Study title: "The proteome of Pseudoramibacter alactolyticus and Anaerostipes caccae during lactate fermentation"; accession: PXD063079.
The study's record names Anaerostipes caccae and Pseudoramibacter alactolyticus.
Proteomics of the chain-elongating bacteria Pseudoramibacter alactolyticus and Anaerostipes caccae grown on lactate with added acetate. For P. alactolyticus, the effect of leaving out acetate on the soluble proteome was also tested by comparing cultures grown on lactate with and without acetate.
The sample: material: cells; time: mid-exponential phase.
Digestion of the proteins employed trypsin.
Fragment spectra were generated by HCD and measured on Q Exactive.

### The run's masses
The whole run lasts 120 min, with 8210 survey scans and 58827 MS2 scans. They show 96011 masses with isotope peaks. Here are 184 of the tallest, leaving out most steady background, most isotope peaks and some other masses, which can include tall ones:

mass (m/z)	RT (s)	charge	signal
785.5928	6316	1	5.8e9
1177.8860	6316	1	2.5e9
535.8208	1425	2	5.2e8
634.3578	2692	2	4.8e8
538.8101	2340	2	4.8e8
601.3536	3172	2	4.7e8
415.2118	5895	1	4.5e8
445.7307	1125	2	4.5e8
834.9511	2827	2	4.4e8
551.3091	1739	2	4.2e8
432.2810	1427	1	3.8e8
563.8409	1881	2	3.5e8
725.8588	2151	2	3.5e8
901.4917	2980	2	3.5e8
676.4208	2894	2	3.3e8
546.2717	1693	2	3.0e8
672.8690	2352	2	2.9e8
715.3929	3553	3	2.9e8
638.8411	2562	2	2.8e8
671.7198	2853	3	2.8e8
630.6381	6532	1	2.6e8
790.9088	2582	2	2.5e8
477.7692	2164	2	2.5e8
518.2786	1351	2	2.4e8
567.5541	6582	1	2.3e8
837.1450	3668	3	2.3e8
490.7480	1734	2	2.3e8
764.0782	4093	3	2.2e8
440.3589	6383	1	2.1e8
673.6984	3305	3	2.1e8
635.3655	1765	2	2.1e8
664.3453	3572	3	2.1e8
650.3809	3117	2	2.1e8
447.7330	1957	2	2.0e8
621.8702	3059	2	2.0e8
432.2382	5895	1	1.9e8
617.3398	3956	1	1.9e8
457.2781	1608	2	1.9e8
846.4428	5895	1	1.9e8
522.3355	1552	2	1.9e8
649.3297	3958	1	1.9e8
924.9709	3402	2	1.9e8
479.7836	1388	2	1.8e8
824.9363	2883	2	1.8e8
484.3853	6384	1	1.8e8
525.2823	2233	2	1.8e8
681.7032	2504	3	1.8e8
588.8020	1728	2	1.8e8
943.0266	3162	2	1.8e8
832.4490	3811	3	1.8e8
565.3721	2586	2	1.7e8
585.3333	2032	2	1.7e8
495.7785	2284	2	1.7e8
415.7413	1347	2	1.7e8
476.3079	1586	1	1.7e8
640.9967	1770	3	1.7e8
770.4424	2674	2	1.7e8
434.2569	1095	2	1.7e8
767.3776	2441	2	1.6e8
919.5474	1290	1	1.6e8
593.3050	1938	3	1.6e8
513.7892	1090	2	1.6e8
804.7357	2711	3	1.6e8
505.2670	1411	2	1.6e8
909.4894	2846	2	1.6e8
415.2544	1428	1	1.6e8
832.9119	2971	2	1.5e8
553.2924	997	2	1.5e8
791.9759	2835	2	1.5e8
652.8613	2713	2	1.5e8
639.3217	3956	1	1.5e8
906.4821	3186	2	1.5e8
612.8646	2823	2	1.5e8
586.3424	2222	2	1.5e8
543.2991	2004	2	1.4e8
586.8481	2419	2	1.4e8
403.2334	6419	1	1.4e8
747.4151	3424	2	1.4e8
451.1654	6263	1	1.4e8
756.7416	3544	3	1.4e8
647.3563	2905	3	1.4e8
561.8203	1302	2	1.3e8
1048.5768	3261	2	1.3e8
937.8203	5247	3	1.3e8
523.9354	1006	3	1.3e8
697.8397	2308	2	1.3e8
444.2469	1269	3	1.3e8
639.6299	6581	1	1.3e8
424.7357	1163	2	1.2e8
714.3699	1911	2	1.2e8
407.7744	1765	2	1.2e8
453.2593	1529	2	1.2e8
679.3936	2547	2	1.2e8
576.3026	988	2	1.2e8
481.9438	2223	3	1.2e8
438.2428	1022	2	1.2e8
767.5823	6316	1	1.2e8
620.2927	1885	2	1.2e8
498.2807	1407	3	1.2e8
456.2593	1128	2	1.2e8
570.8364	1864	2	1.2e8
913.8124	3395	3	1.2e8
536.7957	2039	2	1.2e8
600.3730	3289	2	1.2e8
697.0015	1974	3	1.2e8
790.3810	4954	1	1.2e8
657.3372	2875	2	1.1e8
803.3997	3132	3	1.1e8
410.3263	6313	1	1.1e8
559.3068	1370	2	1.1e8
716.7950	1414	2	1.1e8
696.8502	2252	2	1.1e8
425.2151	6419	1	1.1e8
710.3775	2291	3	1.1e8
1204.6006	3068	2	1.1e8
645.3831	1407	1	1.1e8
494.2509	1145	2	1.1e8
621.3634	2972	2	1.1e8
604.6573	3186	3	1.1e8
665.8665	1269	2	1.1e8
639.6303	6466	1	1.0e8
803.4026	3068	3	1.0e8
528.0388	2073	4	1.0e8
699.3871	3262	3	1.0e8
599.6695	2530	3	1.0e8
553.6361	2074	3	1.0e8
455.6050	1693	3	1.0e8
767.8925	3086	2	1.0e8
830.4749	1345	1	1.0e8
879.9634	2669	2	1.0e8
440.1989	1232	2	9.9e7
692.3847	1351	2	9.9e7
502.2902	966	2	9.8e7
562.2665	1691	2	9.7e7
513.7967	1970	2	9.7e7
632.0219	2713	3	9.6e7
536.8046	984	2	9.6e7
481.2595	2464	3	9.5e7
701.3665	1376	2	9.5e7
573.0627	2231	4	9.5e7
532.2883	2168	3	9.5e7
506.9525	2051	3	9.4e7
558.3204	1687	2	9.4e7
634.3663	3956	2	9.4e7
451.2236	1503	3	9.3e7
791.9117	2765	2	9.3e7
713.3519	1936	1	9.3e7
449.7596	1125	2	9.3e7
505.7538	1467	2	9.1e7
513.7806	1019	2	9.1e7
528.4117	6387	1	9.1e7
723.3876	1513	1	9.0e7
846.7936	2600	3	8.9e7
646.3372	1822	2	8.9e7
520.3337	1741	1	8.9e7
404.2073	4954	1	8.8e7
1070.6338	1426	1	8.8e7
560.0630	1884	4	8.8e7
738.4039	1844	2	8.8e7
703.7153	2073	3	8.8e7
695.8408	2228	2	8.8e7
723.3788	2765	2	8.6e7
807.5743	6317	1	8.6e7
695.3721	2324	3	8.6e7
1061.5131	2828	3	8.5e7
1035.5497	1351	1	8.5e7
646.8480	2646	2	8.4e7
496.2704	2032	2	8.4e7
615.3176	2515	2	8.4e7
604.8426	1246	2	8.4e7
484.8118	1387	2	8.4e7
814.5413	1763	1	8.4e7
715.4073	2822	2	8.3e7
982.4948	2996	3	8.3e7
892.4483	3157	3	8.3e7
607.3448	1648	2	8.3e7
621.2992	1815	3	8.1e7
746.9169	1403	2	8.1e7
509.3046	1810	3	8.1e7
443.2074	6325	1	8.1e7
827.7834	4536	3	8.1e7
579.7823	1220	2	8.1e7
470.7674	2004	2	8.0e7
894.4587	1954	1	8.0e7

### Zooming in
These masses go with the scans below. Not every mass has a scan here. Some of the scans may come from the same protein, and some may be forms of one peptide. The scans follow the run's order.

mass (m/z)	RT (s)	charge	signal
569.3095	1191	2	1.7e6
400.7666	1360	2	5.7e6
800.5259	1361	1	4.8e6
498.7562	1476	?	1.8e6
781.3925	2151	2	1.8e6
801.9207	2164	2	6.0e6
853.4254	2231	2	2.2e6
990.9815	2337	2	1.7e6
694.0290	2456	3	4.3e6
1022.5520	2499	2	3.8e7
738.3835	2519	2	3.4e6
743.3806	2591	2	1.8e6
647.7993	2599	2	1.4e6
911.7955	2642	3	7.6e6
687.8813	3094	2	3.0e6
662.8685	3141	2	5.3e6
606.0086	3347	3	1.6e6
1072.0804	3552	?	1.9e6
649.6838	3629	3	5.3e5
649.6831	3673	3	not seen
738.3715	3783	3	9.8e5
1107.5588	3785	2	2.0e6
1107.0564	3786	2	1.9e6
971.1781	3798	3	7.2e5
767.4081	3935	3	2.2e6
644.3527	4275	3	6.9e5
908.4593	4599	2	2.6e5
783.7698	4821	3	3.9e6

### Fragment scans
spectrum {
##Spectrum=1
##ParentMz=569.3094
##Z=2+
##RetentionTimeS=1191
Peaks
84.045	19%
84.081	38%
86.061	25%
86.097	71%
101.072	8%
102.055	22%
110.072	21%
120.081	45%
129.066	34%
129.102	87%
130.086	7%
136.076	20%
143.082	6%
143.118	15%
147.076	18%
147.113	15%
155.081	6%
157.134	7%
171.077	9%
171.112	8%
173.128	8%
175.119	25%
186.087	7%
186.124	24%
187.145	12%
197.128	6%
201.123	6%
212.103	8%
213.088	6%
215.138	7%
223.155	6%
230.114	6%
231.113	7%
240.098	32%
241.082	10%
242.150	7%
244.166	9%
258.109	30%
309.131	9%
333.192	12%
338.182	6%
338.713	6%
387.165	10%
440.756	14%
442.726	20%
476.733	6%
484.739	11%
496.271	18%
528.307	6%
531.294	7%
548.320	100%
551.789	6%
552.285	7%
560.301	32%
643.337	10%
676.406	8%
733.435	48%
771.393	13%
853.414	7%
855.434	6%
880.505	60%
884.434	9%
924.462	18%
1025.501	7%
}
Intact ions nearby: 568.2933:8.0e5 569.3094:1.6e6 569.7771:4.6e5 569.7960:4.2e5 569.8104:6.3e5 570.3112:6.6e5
Candidate peptides:
- EQFGKPLYR (confidence 0.99)
Annotation:
84.05	imm E-H2O
84.08	imm K-NH3
86.10	imm L/I
101.07	imm Q
102.06	a1
120.08	imm F
136.08	imm Y
175.12	y1
186.12	int. GK
230.11	a2
240.10	b2-H2O
241.08	b2-NH3
258.11	b2
333.19	int. FGK
338.18	y2
338.71	y5 2+
387.17	b3-H2O
440.76	y7 2+
496.27	y8-NH3 2+
531.29	y4-NH3
548.32	y4
560.30	prec-H2O 2+
733.44	y6
880.51	y7

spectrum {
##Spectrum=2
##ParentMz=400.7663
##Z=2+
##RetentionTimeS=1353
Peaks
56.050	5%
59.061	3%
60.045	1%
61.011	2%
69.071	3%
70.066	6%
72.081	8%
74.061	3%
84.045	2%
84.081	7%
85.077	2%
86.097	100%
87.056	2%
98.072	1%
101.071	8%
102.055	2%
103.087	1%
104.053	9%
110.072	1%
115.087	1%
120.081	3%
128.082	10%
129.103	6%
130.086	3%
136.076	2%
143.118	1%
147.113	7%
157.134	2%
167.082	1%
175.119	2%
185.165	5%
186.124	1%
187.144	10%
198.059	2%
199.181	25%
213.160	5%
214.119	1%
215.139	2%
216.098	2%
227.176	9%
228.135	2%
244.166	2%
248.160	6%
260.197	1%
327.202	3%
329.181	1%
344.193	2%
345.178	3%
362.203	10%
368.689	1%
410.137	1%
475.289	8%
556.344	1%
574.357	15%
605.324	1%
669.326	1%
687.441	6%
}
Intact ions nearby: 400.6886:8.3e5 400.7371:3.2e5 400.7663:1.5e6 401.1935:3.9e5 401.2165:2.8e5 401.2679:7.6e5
Candidate peptides:
- ILVINTK (confidence 0.99)
Annotation:
72.08	imm V
74.06	imm T
84.08	imm K-NH3
86.10	imm L/I
87.06	imm N
129.10	y1-H2O
130.09	y1-NH3
147.11	y1
185.17	int. LV-CO
199.18	a2
213.16	int. LV
216.10	int. NT
227.18	b2
228.14	int. IN
248.16	y2
327.20	int. VIN
329.18	int. INT
344.19	y3-H2O
345.18	y3-NH3
362.20	y3
475.29	y4
556.34	y5-H2O
574.36	y5
687.44	y6

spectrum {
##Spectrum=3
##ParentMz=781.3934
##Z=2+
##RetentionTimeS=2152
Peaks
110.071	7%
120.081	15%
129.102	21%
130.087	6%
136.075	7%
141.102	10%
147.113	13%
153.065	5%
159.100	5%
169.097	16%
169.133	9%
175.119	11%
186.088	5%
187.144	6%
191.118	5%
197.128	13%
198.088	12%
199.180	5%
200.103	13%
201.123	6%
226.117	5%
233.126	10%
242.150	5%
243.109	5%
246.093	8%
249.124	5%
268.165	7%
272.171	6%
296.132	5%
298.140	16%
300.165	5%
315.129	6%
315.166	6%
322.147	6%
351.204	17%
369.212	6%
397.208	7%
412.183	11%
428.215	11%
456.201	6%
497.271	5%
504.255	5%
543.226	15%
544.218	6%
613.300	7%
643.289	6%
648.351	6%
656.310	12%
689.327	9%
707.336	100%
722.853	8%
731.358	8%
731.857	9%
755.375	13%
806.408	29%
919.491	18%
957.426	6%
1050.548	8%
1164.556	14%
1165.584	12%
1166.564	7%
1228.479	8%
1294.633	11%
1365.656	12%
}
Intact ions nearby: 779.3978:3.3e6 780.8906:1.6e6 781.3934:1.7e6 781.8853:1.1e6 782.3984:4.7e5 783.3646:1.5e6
Candidate peptides:
- VPAENMIVPSGDGFK isolated at M+1 (confidence 0.99)
Annotation:
120.08	imm F
129.10	y1-H2O
130.09	y1-NH3
141.10	int. PA-CO
147.11	y1
169.10	int. PA
169.13	a2
197.13	b2
246.09	int. NM
268.17	b3
298.14	int. PAE
315.13	int. AEN
351.20	y3
369.21	a4
397.21	b4
412.18	int. PAEN
543.23	int. PAENM
656.31	int. PAENMI
689.33	y7-H2O
707.34	y7
722.85	y14-NH3 2+
731.36	y14 2+
731.86	y14 2+ isotope
755.38	b7
806.41	y8
919.49	y9
1164.56	y11

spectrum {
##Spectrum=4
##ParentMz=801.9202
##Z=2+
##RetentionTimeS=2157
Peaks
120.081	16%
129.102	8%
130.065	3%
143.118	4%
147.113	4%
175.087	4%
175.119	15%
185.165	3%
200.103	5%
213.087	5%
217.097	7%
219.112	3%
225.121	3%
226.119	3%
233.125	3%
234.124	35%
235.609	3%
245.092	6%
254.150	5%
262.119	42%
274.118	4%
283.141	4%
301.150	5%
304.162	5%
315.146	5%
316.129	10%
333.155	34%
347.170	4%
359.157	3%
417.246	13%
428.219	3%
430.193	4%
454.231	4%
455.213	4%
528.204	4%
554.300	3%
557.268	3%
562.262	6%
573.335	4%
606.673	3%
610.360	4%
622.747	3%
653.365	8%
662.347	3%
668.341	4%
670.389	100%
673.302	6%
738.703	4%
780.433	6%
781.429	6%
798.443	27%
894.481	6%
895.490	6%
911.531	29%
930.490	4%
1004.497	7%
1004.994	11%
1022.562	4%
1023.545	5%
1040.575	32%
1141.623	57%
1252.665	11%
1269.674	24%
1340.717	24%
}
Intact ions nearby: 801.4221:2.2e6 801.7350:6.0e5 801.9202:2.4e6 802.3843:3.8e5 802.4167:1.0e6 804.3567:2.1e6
Candidate peptides:
- NFAQTELQPGVLER isolated at M+1 (confidence 0.99)
Annotation:
120.08	imm F
175.12	y1
200.10	int. AQ
219.11	int. FA
226.12	int. QP
234.12	a2
245.09	b2-NH3
254.15	int. PGV
262.12	b2
283.14	int. QPG
301.15	int. AQT
304.16	y2
315.15	b3-H2O
316.13	b3-NH3
333.16	b3
347.17	int. FAQ
359.16	int. QTE
417.25	y3
430.19	int. AQTE
562.26	b5
573.34	y5
653.37	y6-NH3
662.35	y12-NH3 2+
670.39	y6
780.43	y7-H2O
781.43	y7-H2O isotope
798.44	y7
911.53	y8
1022.56	y9-H2O
1023.55	y9-NH3
1040.58	y9
1141.62	y10
1252.67	y11-NH3
1269.67	y11
1340.72	y12

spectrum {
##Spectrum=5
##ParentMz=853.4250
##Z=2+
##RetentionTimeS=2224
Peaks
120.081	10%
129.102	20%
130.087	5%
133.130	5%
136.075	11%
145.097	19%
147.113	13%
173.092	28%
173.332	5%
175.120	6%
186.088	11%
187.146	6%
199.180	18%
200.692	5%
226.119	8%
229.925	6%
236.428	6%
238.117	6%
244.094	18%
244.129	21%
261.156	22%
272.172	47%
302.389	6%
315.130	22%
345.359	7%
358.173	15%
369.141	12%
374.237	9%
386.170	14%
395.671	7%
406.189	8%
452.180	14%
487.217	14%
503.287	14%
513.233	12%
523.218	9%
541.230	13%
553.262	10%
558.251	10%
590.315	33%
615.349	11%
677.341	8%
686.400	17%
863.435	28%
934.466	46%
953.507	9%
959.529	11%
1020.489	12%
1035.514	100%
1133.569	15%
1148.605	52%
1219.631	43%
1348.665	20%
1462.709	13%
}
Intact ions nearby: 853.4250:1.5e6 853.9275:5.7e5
Candidate peptides:
- TAANEALTAC[Carbamidomethyl]ISEINK (confidence 0.99)
Annotation:
129.10	y1-H2O
130.09	y1-NH3
145.10	a2
147.11	y1
173.09	b2
186.09	int. AN
226.12	b3-H2O
244.09	int. NE
244.13	b3
261.16	y2
315.13	int. ANE
358.17	b4
374.24	y3
386.17	int. AANE
487.22	b5
503.29	y4
541.23	b6-NH3
558.25	b6
590.32	y5
863.44	y7
934.47	y8
1035.51	y9
1148.61	y10
1219.63	y11
1348.67	y12
1462.71	y13

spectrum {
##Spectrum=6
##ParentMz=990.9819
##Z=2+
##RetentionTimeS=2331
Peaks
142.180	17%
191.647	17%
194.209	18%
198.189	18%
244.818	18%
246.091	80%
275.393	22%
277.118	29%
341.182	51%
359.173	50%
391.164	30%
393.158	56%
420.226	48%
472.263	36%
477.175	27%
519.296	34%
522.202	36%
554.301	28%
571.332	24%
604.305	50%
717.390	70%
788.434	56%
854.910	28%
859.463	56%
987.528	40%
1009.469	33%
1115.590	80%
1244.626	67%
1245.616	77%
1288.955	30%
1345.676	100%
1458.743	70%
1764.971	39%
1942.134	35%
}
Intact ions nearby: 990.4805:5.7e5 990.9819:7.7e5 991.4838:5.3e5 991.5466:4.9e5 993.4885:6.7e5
Candidate peptides:
- MNFELTEQQAAIQETAR isolated at M+1 (confidence 0.99)
Annotation:
246.09	b2
277.12	int. FE
391.16	int. NFE
393.16	b3
522.20	b4
604.31	y5
717.39	y6
788.43	y7
859.46	y8
987.53	y9
1115.59	y10
1244.63	y11
1345.68	y12
1458.74	y13

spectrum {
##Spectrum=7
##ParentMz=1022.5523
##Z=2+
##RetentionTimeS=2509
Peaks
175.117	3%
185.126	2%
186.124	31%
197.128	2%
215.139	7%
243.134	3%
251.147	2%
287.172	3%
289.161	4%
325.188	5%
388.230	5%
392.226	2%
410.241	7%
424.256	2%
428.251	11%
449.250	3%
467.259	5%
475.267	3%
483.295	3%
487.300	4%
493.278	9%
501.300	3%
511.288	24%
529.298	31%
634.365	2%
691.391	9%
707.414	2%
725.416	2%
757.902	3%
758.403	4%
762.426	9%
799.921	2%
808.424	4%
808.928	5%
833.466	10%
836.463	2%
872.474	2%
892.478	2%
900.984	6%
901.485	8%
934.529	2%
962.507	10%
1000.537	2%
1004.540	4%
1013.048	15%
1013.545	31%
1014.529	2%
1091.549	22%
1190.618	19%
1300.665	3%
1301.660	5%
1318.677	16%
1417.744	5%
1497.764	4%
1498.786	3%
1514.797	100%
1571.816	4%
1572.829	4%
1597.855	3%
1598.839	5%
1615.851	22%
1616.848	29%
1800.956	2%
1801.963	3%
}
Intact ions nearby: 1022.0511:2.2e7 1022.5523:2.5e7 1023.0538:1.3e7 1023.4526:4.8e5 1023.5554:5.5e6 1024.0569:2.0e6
Candidate peptides: no peptide assigned

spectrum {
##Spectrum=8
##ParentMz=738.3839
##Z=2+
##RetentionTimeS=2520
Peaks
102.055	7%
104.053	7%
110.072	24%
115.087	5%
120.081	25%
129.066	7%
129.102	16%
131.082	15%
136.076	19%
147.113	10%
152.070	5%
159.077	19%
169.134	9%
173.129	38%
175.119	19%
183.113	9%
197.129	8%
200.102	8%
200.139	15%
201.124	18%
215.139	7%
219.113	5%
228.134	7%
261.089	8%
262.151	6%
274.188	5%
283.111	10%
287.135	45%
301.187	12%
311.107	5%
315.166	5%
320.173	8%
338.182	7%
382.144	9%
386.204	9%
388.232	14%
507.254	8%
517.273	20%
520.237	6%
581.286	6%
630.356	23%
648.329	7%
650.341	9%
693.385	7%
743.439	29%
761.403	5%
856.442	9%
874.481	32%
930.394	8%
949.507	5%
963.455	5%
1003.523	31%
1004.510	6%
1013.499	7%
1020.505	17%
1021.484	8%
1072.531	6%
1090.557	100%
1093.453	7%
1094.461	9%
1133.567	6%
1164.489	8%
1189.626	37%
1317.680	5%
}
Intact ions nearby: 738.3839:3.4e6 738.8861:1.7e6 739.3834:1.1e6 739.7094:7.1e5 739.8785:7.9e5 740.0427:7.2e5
Candidate peptides:
- SAQVSEMILENVR (confidence 0.99)
Annotation:
102.06	imm E
104.05	imm M
131.08	a2
159.08	b2
175.12	y1
200.10	int. AQ
200.14	int. QV-CO
228.13	int. QV
261.09	int. EM
274.19	y2
287.14	b3
315.17	int. QVS
386.20	b4
388.23	y3
517.27	y4
630.36	y5
650.34	y11-H2O 2+
743.44	y6
874.48	y7
1003.52	y8
1090.56	y9
1189.63	y10
1317.68	y11

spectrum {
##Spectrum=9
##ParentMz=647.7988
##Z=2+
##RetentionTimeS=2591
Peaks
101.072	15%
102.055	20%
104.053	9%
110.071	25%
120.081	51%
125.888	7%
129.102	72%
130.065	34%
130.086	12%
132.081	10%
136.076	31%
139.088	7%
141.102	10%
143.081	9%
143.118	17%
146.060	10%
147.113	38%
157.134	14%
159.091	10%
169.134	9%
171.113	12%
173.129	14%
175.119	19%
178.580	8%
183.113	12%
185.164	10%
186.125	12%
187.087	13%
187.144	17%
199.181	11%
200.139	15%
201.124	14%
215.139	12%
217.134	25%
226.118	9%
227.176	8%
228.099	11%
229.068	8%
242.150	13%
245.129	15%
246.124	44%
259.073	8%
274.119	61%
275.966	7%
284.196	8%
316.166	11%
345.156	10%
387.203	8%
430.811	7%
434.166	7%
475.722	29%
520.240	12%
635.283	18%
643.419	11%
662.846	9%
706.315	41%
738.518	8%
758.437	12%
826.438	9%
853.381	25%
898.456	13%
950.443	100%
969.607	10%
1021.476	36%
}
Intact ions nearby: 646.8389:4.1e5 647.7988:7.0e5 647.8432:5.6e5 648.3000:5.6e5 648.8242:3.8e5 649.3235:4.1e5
Candidate peptides:
- SWAPFAAMEER (confidence 0.99)
Annotation:
102.06	imm E
104.05	imm M
120.08	imm F
159.09	imm W
175.12	y1
246.12	a2
274.12	b2
316.17	int. APF
345.16	b3
387.20	int. APFA
475.72	y8 2+
635.28	y5
706.32	y6
853.38	y7
950.44	y8
1021.48	y9

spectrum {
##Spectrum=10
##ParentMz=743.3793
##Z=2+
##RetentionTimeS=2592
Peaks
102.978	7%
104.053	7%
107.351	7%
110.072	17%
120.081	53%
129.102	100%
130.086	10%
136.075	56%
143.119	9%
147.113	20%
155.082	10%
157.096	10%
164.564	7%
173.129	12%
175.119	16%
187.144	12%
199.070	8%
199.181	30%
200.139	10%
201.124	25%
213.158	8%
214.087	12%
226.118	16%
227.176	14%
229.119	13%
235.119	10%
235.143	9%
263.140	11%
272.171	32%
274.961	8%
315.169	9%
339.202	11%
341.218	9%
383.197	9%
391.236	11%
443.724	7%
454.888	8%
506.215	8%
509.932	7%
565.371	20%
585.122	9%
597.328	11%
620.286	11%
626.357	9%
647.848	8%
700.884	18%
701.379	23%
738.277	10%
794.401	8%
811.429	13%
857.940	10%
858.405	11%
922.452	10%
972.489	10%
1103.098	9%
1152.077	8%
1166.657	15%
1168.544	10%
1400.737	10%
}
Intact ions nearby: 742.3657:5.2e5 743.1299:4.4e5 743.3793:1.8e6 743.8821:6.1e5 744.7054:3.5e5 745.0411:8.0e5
Candidate peptides: unidentified

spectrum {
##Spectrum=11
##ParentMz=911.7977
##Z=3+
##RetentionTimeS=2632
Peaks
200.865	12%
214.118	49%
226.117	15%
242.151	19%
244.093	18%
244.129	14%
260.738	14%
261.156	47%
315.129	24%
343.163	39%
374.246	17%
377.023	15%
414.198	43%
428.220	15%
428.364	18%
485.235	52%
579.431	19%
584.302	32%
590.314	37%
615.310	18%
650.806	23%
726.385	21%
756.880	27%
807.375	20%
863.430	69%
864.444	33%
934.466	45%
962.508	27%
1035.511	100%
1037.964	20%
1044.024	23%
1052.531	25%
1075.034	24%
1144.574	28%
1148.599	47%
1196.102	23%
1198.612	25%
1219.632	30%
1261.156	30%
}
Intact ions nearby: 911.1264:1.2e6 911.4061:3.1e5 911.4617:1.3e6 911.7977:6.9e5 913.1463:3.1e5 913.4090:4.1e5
Candidate peptides:
- NVEAAVAAGDKTAANEALTAC[Carbamidomethyl]ISEINK isolated at M+2 (confidence 0.95)
Annotation:
214.12	b2
242.15	int. AAV
244.09	int. NE
244.13	y2-NH3
261.16	y2
315.13	int. ANE
343.16	b3
374.25	y3
414.20	b4
485.24	b5
584.30	b6
590.31	y5
726.39	b8
756.88	b16 2+
863.43	y7
934.47	y8
1035.51	y9
1148.60	y10
1198.61	b13
1219.63	y11

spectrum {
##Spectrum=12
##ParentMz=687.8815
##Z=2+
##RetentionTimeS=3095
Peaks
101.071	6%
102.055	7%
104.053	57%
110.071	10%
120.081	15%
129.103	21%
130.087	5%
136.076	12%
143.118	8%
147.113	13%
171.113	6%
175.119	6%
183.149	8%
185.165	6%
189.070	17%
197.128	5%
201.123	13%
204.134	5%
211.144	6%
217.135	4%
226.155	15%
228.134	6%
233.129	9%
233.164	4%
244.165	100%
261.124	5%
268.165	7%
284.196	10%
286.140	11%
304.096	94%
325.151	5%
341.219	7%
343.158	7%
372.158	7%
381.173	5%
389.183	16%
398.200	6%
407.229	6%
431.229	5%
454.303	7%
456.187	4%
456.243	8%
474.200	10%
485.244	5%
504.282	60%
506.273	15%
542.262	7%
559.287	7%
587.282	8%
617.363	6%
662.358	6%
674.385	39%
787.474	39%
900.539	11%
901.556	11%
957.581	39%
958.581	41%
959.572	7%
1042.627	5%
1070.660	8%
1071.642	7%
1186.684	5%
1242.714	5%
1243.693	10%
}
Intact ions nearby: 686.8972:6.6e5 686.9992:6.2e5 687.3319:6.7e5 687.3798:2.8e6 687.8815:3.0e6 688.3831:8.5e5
Candidate peptides:
- MGDLGLIGLPYPK isolated at M+1 (confidence 0.99)
Annotation:
104.05	imm M
129.10	y1-H2O
130.09	y1-NH3
136.08	imm Y
143.12	int. LG-CO
147.11	y1
171.11	int. LG
183.15	int. LP-CO
189.07	b2
211.14	int. LP
226.16	y2-H2O
233.13	int. PY-CO
244.17	y2
261.12	int. PY
268.17	int. GLP
284.20	int. LGL
286.14	int. GDL
304.10	b3
341.22	int. GLIG
407.23	y3
431.23	int. GLPY
456.19	b5-H2O
474.20	b5
504.28	y4
587.28	b6
617.36	y5
674.39	y6
787.47	y7
900.54	y8
957.58	y9
958.58	y9 isotope
1070.66	y10
1242.71	y12

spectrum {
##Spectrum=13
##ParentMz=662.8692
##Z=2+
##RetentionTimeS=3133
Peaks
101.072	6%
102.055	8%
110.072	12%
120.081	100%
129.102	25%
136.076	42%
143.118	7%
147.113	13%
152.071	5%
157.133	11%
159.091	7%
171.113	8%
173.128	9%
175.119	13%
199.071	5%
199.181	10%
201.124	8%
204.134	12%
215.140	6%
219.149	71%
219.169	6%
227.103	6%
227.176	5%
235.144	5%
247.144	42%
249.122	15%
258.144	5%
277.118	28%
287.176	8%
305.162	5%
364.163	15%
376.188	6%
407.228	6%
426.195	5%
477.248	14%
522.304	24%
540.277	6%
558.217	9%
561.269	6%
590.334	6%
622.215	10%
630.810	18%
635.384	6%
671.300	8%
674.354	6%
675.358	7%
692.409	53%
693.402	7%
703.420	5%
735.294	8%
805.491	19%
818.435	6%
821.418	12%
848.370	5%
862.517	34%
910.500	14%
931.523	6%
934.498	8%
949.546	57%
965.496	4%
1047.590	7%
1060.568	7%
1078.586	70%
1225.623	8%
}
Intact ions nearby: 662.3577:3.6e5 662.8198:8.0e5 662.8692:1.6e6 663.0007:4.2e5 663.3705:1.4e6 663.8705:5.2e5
Candidate peptides:
- VFESGLGISLFR (confidence 0.99)
Annotation:
102.06	imm E
120.08	imm F
143.12	int. GL-CO
171.11	int. GL
173.13	int. IS-CO
175.12	y1
201.12	int. IS
219.15	a2
247.14	b2
249.12	int. FE-CO
258.14	int. SGL
277.12	int. FE
305.16	y2-NH3
376.19	b3
522.30	y4
635.38	y5
692.41	y6
805.49	y7
862.52	y8
949.55	y9
1060.57	y10-H2O
1078.59	y10

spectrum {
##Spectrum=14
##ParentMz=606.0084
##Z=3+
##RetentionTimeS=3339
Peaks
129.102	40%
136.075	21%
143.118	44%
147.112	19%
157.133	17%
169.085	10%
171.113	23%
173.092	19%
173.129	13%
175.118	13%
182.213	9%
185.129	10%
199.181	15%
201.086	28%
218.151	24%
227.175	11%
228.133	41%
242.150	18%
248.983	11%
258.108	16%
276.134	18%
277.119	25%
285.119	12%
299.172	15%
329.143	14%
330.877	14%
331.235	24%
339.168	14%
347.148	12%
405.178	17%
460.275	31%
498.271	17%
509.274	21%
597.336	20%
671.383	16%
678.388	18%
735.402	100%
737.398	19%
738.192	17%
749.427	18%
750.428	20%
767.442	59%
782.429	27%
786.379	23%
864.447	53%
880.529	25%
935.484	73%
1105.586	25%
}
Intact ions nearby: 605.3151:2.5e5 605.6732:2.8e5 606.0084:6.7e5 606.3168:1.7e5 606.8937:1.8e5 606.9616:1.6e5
Candidate peptides:
- IGVAAQGLGIAEGAFEIAK isolated at M+1 (confidence 0.99)
Annotation:
129.10	y1-H2O
143.12	a2
147.11	y1
157.13	int. IA-CO
171.11	b2
173.09	int. AE-CO
185.13	int. IA
201.09	int. AE
218.15	y2
228.13	int. GVA
242.15	int. VAA
258.11	int. AEG
276.13	int. GAF
277.12	int. FE
299.17	int. QGL
329.14	int. AEGA
331.24	y3
405.18	int. EGAF
460.28	y4
597.34	b7
678.39	y6
735.40	y7
749.43	b9-H2O
750.43	b9-NH3
767.44	b9
864.45	y8
880.53	b10
935.48	y9
1105.59	y11

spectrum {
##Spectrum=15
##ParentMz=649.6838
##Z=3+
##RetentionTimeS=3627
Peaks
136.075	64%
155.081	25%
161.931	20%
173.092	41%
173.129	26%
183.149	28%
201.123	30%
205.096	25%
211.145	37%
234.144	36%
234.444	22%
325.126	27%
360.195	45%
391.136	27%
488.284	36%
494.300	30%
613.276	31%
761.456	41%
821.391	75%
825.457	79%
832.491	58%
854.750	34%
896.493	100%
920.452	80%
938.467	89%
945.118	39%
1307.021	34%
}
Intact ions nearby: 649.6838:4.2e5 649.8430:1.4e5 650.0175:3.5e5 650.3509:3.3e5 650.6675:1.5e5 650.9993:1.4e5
Candidate peptides:
- EASYKPYVIAAM[Oxidation]IFLSK (confidence 0.90)
Annotation:
136.08	imm Y
173.09	a2
173.13	int. LS-CO
201.12	int. LS
234.14	y2
360.20	int. PYV
494.30	y4
761.46	y7-CH4SO
821.39	b7-H2O
825.46	y7
832.49	y8-CH4SO
896.49	y8
920.45	b8-H2O
938.47	b8

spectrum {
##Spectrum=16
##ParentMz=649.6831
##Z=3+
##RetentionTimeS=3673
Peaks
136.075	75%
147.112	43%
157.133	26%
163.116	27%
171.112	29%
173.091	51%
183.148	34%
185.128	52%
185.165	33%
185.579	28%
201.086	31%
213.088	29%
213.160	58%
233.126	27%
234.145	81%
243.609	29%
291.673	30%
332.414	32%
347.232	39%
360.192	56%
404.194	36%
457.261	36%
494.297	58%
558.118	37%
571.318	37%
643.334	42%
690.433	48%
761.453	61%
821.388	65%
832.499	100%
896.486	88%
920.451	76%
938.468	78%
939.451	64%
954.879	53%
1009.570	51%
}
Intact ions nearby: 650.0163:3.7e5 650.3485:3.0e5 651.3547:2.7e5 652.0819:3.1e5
Same precursor as scan 15. The peaks in common include that scan's b8, y2, y4 and y8.
Candidate peptides:
- EASYKPYVIAAM[Oxidation]IFLSK (confidence 0.90)
Annotation:
136.08	imm Y
147.11	y1
157.13	int. IA-CO
173.09	a2
185.13	int. IA
185.17	int. VI-CO
201.09	b2
213.16	int. VI
234.15	y2
347.23	y3
360.19	int. PYV
494.30	y4
761.45	y7-CH4SO
821.39	b7-H2O
896.49	y8
920.45	b8-H2O
938.47	b8
1009.57	y9

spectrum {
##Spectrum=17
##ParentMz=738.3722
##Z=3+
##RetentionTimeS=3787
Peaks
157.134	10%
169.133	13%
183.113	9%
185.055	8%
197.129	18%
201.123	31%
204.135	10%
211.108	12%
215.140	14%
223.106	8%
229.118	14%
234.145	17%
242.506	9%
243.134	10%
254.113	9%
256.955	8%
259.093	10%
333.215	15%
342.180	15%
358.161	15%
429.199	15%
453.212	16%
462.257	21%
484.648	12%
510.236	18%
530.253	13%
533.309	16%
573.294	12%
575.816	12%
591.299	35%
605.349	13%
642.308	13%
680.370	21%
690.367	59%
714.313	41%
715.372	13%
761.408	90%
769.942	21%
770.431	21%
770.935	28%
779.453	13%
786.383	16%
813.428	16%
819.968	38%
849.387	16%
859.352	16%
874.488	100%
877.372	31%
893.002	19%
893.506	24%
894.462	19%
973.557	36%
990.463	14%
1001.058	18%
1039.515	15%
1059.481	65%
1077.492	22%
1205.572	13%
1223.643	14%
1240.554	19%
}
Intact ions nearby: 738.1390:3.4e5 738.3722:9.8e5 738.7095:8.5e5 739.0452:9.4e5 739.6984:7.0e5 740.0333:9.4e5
Candidate peptides:
- EVGGQGADYLSYVLAVEEVSK (confidence 0.99)
Annotation:
201.12	a2
211.11	b2-H2O
229.12	b2
234.15	y2
259.09	int. EE
333.22	y3
342.18	int. VGGQ
358.16	int. VEE
429.20	int. AVEE
453.21	b5-H2O
462.26	y4
510.24	b6-H2O
573.29	y5-H2O
591.30	y5
690.37	y6
714.31	b8
761.41	y7
859.35	b9-H2O
874.49	y8
877.37	b9
973.56	y9
990.46	b10
1059.48	b11-H2O
1077.49	b11
1223.64	y11
1240.55	b12

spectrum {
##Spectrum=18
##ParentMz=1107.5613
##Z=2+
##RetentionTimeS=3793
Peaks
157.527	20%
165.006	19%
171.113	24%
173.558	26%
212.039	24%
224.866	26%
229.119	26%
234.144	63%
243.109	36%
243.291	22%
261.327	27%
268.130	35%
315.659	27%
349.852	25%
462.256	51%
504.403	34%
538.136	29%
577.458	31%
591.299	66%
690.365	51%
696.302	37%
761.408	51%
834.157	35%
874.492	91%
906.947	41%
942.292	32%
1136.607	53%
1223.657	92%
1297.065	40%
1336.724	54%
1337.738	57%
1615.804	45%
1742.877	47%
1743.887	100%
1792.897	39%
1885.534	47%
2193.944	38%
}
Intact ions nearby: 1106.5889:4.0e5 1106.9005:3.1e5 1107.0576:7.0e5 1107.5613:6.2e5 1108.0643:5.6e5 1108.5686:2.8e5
Candidate peptides:
- EVGGQGADYLSYVLAVEEVSK isolated at M+1 (confidence 0.99)
Annotation:
171.11	int. AV
229.12	b2
234.14	y2
243.11	int. GGQ
268.13	b3-H2O
462.26	y4
591.30	y5
690.37	y6
696.30	b8-H2O
761.41	y7
874.49	y8
1136.61	y10
1223.66	y11
1336.72	y12
1337.74	y12 isotope
1742.88	y16
1743.89	y16 isotope

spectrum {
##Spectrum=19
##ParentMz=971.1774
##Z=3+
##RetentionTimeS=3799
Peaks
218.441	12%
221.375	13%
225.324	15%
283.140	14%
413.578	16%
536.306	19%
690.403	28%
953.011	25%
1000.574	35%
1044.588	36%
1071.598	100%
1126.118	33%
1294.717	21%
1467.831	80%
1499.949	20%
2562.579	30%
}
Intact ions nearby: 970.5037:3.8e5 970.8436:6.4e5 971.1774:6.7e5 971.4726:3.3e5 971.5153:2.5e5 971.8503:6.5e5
Candidate peptides:
- LAMSWAYSPSYGKPLSVPQGVIGLMTR isolated at M+2 (confidence 0.60)
Annotation:
283.14	int. PQG
536.31	y10 2+
690.40	y6
1071.60	y10
1467.83	y14

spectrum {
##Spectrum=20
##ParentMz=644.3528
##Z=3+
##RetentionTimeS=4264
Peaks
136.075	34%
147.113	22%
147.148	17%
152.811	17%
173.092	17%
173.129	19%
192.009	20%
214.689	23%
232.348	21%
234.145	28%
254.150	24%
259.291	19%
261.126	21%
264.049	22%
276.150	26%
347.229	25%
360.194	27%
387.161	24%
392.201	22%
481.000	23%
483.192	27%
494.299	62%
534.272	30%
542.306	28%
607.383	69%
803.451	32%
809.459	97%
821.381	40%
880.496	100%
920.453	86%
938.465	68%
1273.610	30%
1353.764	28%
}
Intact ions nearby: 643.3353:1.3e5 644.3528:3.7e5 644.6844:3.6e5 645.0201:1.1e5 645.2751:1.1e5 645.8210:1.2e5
Against scan 16, the neutral mass is about 15.99 Da lighter. The peaks in common include scan 16's b8, y1, y2, y3 and y4. Shifted by that mass: that scan's y8 to 880.50.
Candidate peptides:
- EASYKPYVIAAMIFLSK (confidence 0.99)
Annotation:
136.08	imm Y
147.11	y1
173.09	a2
234.15	y2
261.13	int. PY
347.23	y3
360.19	int. PYV
392.20	int. MIF
494.30	y4
607.38	y5
809.46	y7
821.38	b7-H2O
880.50	y8
920.45	b8-H2O
938.47	b8

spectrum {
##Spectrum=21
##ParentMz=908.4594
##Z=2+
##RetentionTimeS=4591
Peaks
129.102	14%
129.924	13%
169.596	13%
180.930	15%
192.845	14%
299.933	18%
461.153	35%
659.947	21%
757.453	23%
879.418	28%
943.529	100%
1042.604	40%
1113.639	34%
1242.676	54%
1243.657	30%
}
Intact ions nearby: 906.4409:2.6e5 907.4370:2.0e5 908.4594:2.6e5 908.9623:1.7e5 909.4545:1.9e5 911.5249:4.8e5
Candidate peptides:
- TDDELEAVWLVADALR (confidence 0.90)
Annotation:
461.15	b4
757.45	y7
943.53	y8
1042.60	y9
1113.64	y10
1242.68	y11

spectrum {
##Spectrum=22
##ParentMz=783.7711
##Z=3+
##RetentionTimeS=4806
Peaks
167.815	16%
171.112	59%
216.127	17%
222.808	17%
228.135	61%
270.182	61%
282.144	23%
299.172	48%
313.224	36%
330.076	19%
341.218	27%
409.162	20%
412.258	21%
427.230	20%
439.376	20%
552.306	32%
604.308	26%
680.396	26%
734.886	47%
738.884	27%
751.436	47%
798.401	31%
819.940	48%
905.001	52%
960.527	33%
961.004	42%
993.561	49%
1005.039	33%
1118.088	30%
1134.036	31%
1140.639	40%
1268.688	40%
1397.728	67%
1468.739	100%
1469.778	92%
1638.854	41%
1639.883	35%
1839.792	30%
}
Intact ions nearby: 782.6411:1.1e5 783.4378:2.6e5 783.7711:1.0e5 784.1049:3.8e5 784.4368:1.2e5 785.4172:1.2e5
Candidate peptides:
- IGVAAQGLGIAEGAFEIAKEYLK isolated at M+1 (confidence 0.98)
Annotation:
171.11	b2
228.14	int. GVA
270.18	b3
299.17	int. QGL
313.22	a4
341.22	b4
412.26	b5
552.31	y4
680.40	y5
734.89	y13 2+
751.44	y6
819.94	y15 2+
905.00	y17 2+
993.56	y8
1118.09	y22 2+
1140.64	y9
1268.69	y11
1397.73	y12
1638.85	y15

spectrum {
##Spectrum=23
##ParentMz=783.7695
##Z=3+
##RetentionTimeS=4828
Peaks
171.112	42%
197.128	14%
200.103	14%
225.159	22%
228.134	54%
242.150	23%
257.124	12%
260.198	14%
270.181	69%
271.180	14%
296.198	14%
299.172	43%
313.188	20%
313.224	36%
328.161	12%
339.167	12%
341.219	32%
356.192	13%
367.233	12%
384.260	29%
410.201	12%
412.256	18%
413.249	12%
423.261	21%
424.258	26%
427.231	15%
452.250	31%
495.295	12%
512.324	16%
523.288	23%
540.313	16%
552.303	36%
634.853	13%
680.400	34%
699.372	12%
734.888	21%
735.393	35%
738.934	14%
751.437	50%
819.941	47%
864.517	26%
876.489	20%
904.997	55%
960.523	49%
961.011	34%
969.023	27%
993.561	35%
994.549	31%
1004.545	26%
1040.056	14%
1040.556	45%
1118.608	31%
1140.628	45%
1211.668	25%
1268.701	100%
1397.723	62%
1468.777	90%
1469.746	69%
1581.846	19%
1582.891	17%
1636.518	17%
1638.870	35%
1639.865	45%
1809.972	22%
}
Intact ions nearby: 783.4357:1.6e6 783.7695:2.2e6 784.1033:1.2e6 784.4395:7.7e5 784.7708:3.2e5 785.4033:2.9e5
Candidate peptides:
- IGVAAQGLGIAEGAFEIAKEYLK isolated at M+1 (confidence 0.99)
Annotation:
171.11	b2
200.10	int. AQ
228.13	int. GVA
242.15	int. VAA
257.12	int. AQG
260.20	y2
270.18	b3
299.17	int. QGL
313.22	a4
328.16	int. AAQG
341.22	b4
356.19	int. QGLG
384.26	a5
412.26	b5
423.26	y3
523.29	b6-NH3
540.31	b6
552.30	y4
634.85	y11 2+
680.40	y5
699.37	y12 2+
734.89	y13 2+
735.39	y13 2+ isotope
751.44	y6
819.94	y15 2+
864.52	y7
876.49	y16 2+
905.00	y17 2+
960.52	y18-NH3 2+
969.02	y18 2+
993.56	y8
1004.55	y19 2+
1040.06	y20 2+
1040.56	y20 2+ isotope
1140.63	y9
1211.67	y10
1268.70	y11
1397.72	y12
1468.78	y13
1581.85	y14
1638.87	y15
1639.87	y15 isotope

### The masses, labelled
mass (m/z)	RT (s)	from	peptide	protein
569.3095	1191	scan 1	EQFGKPLYR	Acyl-CoA dehydrogenase, C-terminal domain protein (B0MIP2)
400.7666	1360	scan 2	ILVINTK	rpsT
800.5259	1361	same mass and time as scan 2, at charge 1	ILVINTK	rpsT
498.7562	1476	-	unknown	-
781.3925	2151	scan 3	VPAENMIVPSGDGFK isolated at M+1	Acyl-CoA dehydrogenase, C-terminal domain protein (B0MIP2)
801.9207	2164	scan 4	NFAQTELQPGVLER isolated at M+1	Acyl-CoA dehydrogenase, C-terminal domain protein (B0MIP2)
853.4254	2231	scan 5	TAANEALTAC[Carbamidomethyl]ISEINK	rpsT
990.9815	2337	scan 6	MNFELTEQQAAIQETAR isolated at M+1	Acyl-CoA dehydrogenase, C-terminal domain protein (B0MIP2)
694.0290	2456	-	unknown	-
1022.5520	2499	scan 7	unknown	-
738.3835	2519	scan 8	SAQVSEMILENVR	Acyl-CoA dehydrogenase, C-terminal domain protein (B0MIP2)
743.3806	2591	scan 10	unknown	-
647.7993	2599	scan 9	SWAPFAAMEER	ygeW
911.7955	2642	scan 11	NVEAAVAAGDKTAANEALTAC[Carbamidomethyl]ISEINK isolated at M+2	rpsT
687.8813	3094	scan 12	MGDLGLIGLPYPK isolated at M+1	Acyl-CoA dehydrogenase, C-terminal domain protein (B0MIP2)
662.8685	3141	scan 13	VFESGLGISLFR	ygeW
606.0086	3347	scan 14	IGVAAQGLGIAEGAFEIAK isolated at M+1	Acyl-CoA dehydrogenase, C-terminal domain protein (B0MIP2)
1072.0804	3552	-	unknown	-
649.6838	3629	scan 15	EASYKPYVIAAM[Oxidation]IFLSK	ygeW
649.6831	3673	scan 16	EASYKPYVIAAM[Oxidation]IFLSK	ygeW
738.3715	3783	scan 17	EVGGQGADYLSYVLAVEEVSK	Acyl-CoA dehydrogenase, C-terminal domain protein (B0MIP2)
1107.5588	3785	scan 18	EVGGQGADYLSYVLAVEEVSK isolated at M+1	Acyl-CoA dehydrogenase, C-terminal domain protein (B0MIP2)
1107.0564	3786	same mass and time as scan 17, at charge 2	EVGGQGADYLSYVLAVEEVSK	Acyl-CoA dehydrogenase, C-terminal domain protein (B0MIP2)
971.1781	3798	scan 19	LAMSWAYSPSYGKPLSVPQGVIGLMTR isolated at M+2 (uncertain)	ygeW, if the peptide is right
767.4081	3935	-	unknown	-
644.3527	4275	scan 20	EASYKPYVIAAMIFLSK	ygeW
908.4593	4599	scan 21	TDDELEAVWLVADALR	ygeW
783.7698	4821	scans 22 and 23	IGVAAQGLGIAEGAFEIAKEYLK isolated at M+1	Acyl-CoA dehydrogenase, C-terminal domain protein (B0MIP2)

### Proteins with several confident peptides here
- Scans 1, 3, 4, 6, 8, 12, 14, 17, 18, 22 and 23: 9 peptides of Acyl-CoA dehydrogenase, C-terminal domain protein (ANACAC_03497, B0MIP2, Anaerostipes caccae). These scans cover residues 1-31, 45-78, 207-234, 245-267 and 270-278 of its 380 residues.
- Scans 2, 5 and 11: 3 peptides of Small ribosomal subunit protein bS20 (rpsT, B0MCH1, Anaerostipes caccae). These scans cover residues 40-46 and 63-89 of its 116 residues.
- Scans 9, 13, 15, 16, 20 and 21: 4 peptides of Carbamoyltransferase YgeW (ygeW, B0MJH4, Anaerostipes caccae). These scans cover residues 33-48, 59-70, 273-283 and 362-378 of its 399 residues. Scan 19 may belong here too.